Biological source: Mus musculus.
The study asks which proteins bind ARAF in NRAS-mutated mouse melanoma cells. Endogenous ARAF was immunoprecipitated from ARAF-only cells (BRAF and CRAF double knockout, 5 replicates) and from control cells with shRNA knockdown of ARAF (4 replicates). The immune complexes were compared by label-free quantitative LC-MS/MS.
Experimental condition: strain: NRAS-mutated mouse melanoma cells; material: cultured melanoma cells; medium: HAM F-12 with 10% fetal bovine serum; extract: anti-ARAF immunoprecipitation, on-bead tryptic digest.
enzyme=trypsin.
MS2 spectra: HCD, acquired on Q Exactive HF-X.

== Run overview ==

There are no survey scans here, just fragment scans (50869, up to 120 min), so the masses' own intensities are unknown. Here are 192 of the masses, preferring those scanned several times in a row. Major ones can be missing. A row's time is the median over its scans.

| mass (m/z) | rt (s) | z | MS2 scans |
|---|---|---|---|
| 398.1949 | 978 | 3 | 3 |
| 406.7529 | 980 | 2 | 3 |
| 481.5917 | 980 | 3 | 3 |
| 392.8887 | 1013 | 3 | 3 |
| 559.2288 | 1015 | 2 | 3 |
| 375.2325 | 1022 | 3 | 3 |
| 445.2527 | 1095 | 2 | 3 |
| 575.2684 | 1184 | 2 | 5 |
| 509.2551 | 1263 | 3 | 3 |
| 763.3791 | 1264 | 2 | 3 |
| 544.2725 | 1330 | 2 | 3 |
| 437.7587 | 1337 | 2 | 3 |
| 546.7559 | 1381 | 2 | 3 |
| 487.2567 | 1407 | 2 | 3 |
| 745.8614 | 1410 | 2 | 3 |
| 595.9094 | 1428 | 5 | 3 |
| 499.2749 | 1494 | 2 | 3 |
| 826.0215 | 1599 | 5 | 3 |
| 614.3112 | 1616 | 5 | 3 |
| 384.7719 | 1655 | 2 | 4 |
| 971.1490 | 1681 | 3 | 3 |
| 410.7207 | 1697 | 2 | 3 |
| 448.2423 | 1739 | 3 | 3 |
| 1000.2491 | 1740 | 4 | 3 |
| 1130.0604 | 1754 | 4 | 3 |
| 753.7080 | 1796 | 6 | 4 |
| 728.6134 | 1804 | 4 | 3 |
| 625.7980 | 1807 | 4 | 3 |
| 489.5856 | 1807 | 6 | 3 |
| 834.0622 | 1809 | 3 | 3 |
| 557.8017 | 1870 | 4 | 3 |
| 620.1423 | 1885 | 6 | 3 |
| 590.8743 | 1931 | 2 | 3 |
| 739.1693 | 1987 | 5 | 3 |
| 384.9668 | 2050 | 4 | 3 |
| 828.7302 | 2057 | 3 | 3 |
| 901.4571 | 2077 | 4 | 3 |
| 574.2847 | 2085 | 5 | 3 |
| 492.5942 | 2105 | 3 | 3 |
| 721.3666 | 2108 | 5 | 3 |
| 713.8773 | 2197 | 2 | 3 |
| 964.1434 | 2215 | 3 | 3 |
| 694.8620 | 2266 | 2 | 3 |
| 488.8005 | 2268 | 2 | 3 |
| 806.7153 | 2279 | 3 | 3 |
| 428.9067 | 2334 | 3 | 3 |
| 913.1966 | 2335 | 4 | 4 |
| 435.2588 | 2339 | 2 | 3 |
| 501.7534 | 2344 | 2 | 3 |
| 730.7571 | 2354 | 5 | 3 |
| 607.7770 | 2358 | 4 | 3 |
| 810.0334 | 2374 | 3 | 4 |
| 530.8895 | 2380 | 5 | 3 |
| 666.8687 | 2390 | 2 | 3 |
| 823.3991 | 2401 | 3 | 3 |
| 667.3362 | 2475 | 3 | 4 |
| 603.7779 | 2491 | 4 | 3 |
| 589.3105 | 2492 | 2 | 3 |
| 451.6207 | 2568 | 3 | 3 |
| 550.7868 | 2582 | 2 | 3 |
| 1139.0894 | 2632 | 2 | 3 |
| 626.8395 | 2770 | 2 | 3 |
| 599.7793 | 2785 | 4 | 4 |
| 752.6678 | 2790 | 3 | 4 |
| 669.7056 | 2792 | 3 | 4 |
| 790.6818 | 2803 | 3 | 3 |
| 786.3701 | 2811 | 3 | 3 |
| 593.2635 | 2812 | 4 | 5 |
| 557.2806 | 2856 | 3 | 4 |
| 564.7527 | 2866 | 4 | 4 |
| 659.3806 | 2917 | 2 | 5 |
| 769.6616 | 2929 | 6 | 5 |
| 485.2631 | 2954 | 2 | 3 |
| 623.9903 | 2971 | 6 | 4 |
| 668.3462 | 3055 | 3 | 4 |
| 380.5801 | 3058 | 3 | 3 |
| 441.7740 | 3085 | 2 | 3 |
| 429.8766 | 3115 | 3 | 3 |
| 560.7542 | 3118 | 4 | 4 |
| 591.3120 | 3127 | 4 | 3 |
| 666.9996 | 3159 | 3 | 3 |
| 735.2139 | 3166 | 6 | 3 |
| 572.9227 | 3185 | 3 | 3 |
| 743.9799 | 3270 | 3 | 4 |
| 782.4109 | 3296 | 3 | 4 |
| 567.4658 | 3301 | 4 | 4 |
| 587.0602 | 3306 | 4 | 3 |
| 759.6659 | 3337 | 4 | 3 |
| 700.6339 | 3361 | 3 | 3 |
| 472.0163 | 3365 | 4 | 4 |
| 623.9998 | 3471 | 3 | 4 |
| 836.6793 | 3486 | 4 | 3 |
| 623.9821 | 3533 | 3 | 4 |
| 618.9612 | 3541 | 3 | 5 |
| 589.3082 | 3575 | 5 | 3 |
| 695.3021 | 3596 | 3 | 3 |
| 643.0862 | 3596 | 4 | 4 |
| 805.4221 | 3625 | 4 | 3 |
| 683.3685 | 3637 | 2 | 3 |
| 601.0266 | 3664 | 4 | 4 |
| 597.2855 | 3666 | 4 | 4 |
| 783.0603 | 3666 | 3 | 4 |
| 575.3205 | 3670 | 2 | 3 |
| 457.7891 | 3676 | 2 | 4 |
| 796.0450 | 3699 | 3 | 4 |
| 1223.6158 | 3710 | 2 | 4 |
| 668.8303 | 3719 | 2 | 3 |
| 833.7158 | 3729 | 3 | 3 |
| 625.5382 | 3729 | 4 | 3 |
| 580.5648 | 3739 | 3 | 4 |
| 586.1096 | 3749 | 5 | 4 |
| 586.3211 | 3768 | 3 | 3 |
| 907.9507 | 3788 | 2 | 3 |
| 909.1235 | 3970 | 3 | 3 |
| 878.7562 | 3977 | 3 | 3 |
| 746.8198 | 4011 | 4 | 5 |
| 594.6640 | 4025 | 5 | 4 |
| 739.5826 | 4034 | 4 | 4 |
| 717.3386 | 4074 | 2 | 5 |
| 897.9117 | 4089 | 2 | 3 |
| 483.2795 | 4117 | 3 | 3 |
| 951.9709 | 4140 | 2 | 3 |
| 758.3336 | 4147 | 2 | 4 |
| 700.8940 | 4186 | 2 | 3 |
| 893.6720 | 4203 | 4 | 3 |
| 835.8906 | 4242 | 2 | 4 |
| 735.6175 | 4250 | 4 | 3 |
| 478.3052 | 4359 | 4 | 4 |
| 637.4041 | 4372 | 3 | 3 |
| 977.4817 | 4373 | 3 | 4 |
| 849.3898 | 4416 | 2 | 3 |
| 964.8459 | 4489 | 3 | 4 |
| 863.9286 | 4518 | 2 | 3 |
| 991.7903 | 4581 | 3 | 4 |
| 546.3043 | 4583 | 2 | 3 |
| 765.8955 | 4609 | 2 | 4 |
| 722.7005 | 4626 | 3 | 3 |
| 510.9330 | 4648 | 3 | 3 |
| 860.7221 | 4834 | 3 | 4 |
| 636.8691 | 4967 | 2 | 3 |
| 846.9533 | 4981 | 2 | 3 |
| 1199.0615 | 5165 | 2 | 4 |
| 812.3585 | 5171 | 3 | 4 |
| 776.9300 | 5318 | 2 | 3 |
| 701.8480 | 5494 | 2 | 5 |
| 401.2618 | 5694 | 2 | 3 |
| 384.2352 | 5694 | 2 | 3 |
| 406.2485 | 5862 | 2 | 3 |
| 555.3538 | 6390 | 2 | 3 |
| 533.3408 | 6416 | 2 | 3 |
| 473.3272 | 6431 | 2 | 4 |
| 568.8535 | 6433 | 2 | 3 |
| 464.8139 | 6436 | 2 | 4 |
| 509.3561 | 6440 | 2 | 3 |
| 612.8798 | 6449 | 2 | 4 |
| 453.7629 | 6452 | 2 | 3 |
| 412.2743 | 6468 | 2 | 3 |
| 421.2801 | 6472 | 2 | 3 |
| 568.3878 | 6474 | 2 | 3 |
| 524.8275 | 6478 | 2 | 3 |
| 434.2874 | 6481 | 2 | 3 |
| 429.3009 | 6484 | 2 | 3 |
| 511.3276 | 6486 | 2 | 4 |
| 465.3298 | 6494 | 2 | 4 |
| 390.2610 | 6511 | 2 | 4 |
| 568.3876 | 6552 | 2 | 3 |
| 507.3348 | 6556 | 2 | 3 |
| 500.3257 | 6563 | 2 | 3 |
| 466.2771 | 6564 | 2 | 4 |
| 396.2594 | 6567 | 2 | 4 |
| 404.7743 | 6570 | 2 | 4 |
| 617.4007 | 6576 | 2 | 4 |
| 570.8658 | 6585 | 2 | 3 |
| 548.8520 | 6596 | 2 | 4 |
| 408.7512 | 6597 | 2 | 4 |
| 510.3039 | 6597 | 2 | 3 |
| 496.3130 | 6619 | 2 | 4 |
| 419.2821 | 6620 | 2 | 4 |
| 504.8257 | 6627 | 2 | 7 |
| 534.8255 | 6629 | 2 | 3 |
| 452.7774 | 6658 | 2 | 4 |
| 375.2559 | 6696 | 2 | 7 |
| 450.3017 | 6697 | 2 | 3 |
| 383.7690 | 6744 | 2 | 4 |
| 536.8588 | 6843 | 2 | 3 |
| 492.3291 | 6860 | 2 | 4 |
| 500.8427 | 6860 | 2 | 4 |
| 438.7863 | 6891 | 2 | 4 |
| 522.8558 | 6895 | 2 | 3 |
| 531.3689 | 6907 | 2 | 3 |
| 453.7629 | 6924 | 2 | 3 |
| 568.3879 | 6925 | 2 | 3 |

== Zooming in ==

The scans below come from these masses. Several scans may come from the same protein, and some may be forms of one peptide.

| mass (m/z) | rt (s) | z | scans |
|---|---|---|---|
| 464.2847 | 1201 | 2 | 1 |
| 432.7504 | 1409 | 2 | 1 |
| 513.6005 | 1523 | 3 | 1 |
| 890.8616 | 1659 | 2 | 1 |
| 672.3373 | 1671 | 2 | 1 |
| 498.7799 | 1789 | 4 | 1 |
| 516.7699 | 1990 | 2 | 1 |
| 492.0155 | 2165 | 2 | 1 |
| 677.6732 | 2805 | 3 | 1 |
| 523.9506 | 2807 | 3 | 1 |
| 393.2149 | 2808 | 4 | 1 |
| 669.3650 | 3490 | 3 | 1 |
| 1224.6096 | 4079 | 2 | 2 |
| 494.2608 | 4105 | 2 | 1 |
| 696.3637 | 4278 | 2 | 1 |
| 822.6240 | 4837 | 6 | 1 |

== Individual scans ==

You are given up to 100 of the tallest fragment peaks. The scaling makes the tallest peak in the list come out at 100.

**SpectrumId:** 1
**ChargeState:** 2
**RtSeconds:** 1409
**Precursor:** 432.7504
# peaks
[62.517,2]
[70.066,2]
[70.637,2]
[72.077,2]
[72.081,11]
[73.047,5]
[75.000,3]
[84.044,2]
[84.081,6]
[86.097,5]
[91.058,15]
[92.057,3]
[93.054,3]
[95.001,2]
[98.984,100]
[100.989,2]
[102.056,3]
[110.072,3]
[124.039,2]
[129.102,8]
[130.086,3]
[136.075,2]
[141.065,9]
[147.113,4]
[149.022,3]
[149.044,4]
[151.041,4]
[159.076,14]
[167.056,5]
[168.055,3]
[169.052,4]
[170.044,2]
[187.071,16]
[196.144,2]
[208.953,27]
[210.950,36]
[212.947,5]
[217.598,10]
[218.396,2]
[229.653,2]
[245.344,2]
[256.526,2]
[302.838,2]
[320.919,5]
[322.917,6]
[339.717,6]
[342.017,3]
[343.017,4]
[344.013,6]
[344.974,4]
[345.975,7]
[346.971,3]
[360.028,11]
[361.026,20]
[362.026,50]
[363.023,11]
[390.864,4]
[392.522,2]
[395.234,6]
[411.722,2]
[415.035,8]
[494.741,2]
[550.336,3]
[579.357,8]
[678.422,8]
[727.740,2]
What it could be: {"GEVLRYK": "75%"}
Labelled peaks: 147.11 [y(1) +K], 579.36 [y(4) +LRY], 678.42 [y(5) +V], 339.72 [y(5)++], 187.07 [b(2) +GE], 129.10 [y(1)-H2O], 130.09 [y(1)-NH3], 395.23 [y(6)-H2O++], 159.08 [a(2)], 72.08 [imm V], 84.04 [imm E-H2O], 84.08 [imm K-NH3], 86.10 [imm L/I], 102.06 [imm E], 136.08 [imm Y]

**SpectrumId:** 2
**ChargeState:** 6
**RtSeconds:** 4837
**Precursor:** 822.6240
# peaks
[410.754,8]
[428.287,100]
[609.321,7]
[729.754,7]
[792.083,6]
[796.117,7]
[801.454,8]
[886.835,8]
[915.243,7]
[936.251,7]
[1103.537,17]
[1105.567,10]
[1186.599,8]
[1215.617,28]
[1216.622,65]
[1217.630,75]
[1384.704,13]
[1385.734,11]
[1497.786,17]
What it could be: unidentified

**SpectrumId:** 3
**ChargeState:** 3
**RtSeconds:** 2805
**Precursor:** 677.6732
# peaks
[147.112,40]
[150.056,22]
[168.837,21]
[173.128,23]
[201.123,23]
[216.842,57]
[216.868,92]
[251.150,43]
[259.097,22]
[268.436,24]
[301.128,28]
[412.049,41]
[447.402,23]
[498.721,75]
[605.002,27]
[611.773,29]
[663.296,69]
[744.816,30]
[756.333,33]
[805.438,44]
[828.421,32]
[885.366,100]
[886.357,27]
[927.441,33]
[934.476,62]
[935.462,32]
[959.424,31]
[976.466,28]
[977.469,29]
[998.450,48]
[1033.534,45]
What it could be: {"LHDFQDEIVENSVTKEK": "90%"}
Labelled peaks: 147.11 [y(1) +K], 805.44 [y(7)], 934.48 [y(8) +E], 1033.53 [y(9) +V], 251.15 [b(2) +LH], 756.33 [b(6)], 885.37 [b(7) +E], 998.45 [b(8) +I]

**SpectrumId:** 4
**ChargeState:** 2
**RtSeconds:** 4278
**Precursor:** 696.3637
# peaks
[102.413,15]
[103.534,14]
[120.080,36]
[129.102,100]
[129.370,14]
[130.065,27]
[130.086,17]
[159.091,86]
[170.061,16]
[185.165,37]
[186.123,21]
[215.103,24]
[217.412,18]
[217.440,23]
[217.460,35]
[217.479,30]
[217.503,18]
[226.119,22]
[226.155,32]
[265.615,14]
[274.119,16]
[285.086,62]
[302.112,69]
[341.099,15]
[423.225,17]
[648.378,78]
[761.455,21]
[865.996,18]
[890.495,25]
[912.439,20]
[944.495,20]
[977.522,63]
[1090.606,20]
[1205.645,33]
What it could be: {"WDLSELPKFEK": "99%"}
Labelled peaks: 423.23 [y(3) +FEK], 648.38 [y(5) +PK], 761.46 [y(6) +L], 890.50 [y(7) +E], 977.52 [y(8) +S], 1090.61 [y(9) +L], 1205.65 [y(10) +D], 302.11 [b(2) +WD], 129.10 [y(1)-H2O], 130.09 [y(1)-NH3], 274.12 [a(2)], 226.16 [internal PK], 120.08 [imm F], 159.09 [imm W]

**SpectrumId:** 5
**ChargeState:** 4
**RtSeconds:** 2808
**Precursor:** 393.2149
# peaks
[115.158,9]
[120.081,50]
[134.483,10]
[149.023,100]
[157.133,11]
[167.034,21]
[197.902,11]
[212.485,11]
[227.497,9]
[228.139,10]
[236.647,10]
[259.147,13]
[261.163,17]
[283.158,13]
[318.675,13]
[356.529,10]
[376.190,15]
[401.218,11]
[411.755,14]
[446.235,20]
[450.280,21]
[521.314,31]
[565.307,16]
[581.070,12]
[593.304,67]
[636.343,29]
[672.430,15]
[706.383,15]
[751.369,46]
What it could be: {"ITRTSFLDDAFRK": "99%"}
Labelled peaks: 450.28 [y(3) +FRK], 521.31 [y(4) +A], 261.16 [y(4)++], 636.34 [y(5) +D], 318.68 [y(5)++], 751.37 [y(6) +D], 376.19 [y(6)++], 236.65 [b(4)++], 706.38 [b(6) +SF], 446.24 [internal TRTS], 120.08 [imm F]

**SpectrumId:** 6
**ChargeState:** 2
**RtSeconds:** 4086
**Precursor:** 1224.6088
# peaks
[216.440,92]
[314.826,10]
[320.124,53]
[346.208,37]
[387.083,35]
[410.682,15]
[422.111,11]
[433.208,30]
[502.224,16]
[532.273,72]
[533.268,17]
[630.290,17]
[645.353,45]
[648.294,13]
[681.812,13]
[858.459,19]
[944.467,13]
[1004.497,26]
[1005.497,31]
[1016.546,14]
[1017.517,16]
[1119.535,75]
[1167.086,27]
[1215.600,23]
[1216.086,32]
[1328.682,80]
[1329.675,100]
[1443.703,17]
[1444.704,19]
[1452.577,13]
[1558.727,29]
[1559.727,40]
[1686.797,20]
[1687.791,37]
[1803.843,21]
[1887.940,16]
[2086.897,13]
What it could be: {"GVFEVIVDQSACVPQESVEERK": "60%"}
Labelled peaks: 1004.50 [y(8)], 1803.84 [y(16)], 433.21 [b(4)], 532.27 [b(5) +V], 645.35 [b(6) +I], 1444.70 [b(14)], 1215.60 [prec-H2O++], 1216.09 [prec-NH3++], 1005.50 [y(8) isotope]

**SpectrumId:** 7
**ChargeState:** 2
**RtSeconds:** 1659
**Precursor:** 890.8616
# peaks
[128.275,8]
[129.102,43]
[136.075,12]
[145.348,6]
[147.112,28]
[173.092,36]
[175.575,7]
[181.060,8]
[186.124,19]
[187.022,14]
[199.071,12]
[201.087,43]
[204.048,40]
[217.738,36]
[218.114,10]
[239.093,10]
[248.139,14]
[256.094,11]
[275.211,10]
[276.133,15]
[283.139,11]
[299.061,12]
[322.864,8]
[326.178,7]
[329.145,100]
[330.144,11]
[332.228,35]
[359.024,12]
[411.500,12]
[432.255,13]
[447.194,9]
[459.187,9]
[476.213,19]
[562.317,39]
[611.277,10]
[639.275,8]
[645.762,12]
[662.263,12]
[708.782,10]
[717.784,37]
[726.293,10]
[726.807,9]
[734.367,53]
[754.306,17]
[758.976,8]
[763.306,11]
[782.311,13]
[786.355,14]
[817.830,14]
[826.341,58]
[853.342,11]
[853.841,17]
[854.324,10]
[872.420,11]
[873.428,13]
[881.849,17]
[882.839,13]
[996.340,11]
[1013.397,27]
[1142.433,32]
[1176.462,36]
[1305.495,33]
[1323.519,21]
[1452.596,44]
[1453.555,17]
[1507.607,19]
What it could be: no confident match

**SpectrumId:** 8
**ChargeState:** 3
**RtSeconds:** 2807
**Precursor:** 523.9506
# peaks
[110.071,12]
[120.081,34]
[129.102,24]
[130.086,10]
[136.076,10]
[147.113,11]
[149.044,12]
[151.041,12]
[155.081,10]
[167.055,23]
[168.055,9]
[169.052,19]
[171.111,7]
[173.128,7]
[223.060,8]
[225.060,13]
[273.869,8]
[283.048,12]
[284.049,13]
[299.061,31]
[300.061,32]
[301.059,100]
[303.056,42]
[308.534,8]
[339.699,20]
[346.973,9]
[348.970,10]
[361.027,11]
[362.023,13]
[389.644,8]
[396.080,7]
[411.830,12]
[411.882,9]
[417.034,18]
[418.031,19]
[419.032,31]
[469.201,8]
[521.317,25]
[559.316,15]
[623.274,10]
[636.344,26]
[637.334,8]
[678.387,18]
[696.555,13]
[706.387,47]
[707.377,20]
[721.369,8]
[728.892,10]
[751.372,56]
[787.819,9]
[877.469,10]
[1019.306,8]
The same neutral mass as scan 5, at another charge and at about the same time. The peaks in common include that scan's b(6), y(4), y(5) and y(6).
What it could be: {"ITRTSFLDDAFRK": "99%"}
Labelled peaks: 147.11 [y(1) +K], 521.32 [y(4) +AFR], 636.34 [y(5) +D], 751.37 [y(6) +D], 728.89 [y(12)++], 559.32 [b(5)], 706.39 [b(6) +F], 129.10 [y(1)-H2O], 130.09 [y(1)-NH3], 678.39 [a(6)], 120.08 [imm F]

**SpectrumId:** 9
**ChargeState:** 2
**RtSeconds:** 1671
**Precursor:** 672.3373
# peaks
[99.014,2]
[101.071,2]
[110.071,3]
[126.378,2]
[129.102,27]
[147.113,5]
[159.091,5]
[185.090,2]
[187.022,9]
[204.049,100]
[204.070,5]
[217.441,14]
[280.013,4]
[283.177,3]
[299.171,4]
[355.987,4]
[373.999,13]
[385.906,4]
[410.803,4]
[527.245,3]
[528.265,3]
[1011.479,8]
What it could be: unknown

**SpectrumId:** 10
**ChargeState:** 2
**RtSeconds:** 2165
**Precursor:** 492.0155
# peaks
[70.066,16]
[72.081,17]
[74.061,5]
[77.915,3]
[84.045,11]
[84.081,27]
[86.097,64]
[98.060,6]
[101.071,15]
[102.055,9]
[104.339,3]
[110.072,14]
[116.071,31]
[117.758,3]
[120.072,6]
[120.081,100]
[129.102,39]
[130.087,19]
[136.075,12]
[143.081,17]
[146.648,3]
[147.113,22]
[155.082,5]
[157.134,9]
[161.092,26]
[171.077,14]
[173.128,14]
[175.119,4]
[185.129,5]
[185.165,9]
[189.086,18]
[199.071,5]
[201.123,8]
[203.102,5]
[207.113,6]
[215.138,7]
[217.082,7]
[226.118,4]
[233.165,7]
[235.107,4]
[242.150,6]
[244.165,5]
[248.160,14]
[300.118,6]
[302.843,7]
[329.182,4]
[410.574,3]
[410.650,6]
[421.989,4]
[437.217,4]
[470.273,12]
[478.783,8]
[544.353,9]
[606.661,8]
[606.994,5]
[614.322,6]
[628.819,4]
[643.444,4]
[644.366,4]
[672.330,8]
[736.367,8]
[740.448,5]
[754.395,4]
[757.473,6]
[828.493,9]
What it could be: no peptide assigned

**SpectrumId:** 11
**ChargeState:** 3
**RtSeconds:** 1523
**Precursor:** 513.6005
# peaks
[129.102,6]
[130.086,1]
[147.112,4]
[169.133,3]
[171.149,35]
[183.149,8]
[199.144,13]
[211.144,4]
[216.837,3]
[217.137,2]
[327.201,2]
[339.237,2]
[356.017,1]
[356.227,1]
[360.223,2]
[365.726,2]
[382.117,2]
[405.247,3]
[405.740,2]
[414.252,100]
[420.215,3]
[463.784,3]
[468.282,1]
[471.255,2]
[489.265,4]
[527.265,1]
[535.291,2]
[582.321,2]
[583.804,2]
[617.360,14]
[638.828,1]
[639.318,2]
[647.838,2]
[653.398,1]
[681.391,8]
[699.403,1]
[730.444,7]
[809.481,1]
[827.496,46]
What it could be: {"LMQLVDHRGGGGGGGK": "90%"}
Labelled peaks: 147.11 [y(1) +K], 420.22 [y(10)++], 527.27 [y(12)++ +VD], 583.80 [y(13)++ +L], 647.84 [y(14)++ +Q], 129.10 [y(1)-H2O], 130.09 [y(1)-NH3], 638.83 [y(14)-H2O++], 639.32 [y(14)-NH3++], 217.14 [a(2)]

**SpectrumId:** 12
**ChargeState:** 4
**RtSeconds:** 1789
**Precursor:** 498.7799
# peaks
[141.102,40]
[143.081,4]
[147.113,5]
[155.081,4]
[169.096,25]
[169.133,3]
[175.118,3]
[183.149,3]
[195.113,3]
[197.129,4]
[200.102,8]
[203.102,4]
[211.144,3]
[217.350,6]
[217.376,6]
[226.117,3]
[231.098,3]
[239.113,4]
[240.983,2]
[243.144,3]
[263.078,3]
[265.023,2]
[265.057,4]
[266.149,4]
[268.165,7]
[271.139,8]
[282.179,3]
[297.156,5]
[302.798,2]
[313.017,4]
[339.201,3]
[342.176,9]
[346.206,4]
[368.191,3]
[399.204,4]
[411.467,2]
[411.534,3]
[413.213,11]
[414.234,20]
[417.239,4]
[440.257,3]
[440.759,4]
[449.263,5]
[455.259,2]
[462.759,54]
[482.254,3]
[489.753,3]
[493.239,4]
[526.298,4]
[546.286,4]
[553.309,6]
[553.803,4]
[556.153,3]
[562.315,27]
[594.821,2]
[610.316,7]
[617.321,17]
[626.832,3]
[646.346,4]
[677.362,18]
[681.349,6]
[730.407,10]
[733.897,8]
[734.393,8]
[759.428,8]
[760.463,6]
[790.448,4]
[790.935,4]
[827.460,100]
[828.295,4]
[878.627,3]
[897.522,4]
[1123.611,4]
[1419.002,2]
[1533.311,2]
What it could be: {"AAGAAAIITEPEHTKERVK": "90%"}
Labelled peaks: 147.11 [y(1) +K], 760.46 [y(6)], 897.52 [y(7) +H], 449.26 [y(7)++], 1123.61 [y(9) +PE], 562.32 [y(9)++], 626.83 [y(10)++ +E], 677.36 [y(11)++ +T], 733.90 [y(12)++ +I], 790.45 [y(13)++ +I], 143.08 [b(2) +AA], 200.10 [b(3) +G], 271.14 [b(4) +A], 342.18 [b(5) +A], 413.21 [b(6) +A], 526.30 [b(7) +I], 440.26 [y(7)-H2O++], 553.31 [y(9)-H2O++], 553.80 [y(9)-NH3++], 243.14 [a(4)], 734.39 [y(12)++ isotope]

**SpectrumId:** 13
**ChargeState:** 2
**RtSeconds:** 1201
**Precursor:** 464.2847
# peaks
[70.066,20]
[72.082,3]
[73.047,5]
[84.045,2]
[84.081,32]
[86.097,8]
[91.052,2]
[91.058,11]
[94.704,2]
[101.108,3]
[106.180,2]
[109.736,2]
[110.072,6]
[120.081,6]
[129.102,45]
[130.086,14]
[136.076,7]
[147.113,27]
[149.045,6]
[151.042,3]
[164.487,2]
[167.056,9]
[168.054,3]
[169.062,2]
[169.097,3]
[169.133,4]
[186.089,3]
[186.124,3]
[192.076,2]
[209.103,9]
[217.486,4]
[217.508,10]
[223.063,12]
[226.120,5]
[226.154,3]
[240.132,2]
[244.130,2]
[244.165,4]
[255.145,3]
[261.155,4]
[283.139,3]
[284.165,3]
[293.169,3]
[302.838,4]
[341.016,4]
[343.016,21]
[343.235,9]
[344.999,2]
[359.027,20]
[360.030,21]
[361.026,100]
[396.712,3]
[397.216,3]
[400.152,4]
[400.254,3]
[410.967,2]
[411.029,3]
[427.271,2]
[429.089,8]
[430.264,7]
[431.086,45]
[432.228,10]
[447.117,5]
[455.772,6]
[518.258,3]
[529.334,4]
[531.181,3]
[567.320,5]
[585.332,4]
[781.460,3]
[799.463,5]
What it could be: {"KGNVVSPVK": "99%"}
Labelled peaks: 147.11 [y(1) +K], 343.24 [y(3) +PV], 430.26 [y(4) +S], 529.33 [y(5) +V], 799.46 [y(8) +GNV], 186.12 [b(2) +KG], 585.33 [b(6)], 293.17 [b(6)++], 781.46 [b(8) +PV], 129.10 [y(1)-H2O], 130.09 [y(1)-NH3], 169.10 [b(2)-NH3], 283.14 [b(3)-NH3], 567.32 [b(6)-H2O], 284.17 [b(6)-H2O++], 101.11 [a(1)], 455.77 [prec-NH3++], 70.07 [imm P], 72.08 [imm V], 84.08 [imm K-NH3]

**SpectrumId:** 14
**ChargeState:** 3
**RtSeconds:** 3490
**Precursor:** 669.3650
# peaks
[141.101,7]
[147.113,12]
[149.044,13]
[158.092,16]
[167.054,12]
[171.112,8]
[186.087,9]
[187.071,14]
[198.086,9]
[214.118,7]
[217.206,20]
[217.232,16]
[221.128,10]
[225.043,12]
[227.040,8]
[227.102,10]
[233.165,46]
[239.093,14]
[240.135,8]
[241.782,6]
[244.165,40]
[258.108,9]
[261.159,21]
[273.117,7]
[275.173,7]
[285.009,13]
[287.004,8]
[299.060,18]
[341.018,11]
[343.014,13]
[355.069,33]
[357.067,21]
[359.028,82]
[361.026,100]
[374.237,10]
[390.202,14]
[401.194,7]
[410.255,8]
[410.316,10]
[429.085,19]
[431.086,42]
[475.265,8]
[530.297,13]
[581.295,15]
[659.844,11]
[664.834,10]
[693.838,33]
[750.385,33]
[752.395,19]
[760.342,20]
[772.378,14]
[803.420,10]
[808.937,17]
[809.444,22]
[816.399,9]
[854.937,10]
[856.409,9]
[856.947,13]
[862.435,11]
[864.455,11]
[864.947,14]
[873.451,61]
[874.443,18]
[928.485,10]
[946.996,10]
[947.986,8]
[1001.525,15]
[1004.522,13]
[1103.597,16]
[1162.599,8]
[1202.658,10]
What it could be: {"LFEISDVVVKDSGKDVGAK": "99%"}
Labelled peaks: 147.11 [y(1) +K], 275.17 [y(3) +GA], 374.24 [y(4) +V], 1004.52 [y(10)], 1103.60 [y(11) +V], 1202.66 [y(12) +V], 752.40 [y(15)++ +SDV], 808.94 [y(16)++ +I], 873.45 [y(17)++ +E], 947.00 [y(18)++ +F], 261.16 [b(2) +LF], 390.20 [b(3) +E], 864.46 [y(17)-H2O++], 864.95 [y(17)-NH3++], 233.17 [a(2)], 809.44 [y(16)++ isotope]

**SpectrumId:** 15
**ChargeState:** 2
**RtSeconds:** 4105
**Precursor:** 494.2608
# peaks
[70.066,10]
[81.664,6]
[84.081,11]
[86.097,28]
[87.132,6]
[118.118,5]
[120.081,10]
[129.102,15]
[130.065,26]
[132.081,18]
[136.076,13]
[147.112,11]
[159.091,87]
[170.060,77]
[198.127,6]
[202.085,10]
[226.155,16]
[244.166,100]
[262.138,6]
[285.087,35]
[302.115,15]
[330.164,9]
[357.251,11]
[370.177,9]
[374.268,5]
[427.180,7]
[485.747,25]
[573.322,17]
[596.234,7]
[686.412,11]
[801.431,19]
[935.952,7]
Against scan 4, this peptide measures about 404.21 Da lighter. The peaks in common include scan 4's b(2). Shifted by that mass: scan 4's y(5) to 244.17 (y(2) here), y(6) to 357.25 (y(3) here), y(8) to 573.32 (y(5) here), y(9) to 686.41 (y(6) here), y(10) to 801.43 (y(7) here).
What it could be: {"WDLSELPK": "99%"}
Labelled peaks: 147.11 [y(1) +K], 244.17 [y(2) +P], 357.25 [y(3) +L], 573.32 [y(5) +SE], 686.41 [y(6) +L], 801.43 [y(7) +D], 302.12 [b(2) +WD], 129.10 [y(1)-H2O], 226.16 [y(2)-H2O], 485.75 [prec-NH3++], 330.16 [internal LSE], 70.07 [imm P], 84.08 [imm K-NH3], 86.10 [imm L/I], 159.09 [imm W]

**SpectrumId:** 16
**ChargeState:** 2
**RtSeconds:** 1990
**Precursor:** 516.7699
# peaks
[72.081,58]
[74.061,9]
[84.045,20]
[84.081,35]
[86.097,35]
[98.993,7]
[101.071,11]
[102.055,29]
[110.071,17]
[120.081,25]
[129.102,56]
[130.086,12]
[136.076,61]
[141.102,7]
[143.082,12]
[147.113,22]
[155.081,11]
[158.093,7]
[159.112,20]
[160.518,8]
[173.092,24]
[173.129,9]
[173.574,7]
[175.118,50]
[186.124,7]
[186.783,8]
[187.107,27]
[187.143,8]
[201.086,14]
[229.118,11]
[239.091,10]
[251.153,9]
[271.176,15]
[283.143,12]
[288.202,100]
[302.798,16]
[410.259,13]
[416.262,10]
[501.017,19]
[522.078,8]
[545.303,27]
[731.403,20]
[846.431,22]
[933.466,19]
What it could be: {"VSDSVEQLR": "99%"}
Labelled peaks: 175.12 [y(1) +R], 288.20 [y(2) +L], 416.26 [y(3) +Q], 545.30 [y(4) +E], 731.40 [y(6) +SV], 846.43 [y(7) +D], 933.47 [y(8) +S], 187.11 [b(2) +VS], 158.09 [y(1)-NH3], 271.18 [y(2)-NH3], 159.11 [a(2)], 229.12 [internal VE], 72.08 [imm V], 84.05 [imm E-H2O], 86.10 [imm L/I], 101.07 [imm Q], 102.06 [imm E]

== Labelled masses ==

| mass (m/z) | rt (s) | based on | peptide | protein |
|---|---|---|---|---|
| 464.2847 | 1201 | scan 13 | KGNVVSPVK | Ctsh |
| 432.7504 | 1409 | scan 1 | GEVLRYK (uncertain) | Rnf20, if the peptide is right |
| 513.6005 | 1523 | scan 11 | LMQLVDHRGGGGGGGK | a variant or close relative of Ddx17 |
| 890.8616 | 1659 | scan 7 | unknown | - |
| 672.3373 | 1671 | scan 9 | unknown | - |
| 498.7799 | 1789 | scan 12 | AAGAAAIITEPEHTKERVK | Rcc2 |
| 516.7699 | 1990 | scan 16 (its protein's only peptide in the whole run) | VSDSVEQLR | Tomm34 (rests on one peptide) |
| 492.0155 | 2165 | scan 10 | unknown | - |
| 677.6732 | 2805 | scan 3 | LHDFQDEIVENSVTKEK | Rnf20 |
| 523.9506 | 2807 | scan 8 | ITRTSFLDDAFRK | Dync1h1 |
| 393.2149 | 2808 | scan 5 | ITRTSFLDDAFRK | Dync1h1 |
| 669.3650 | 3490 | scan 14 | LFEISDVVVKDSGKDVGAK | Farsb |
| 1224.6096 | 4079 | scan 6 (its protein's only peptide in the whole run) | GVFEVIVDQSACVPQESVEERK (uncertain) | Rrp1b, if the peptide is right (rests on one peptide) |
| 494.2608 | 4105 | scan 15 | WDLSELPK | Ddx17 |
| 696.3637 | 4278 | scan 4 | WDLSELPKFEK | Ddx17 |
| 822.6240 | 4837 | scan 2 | unknown | - |

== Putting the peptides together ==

- Scans 4, 11 and 15: 3 peptides of Probable ATP-dependent RNA helicase DDX17 (Ddx17, Q501J6) or of its close relatives.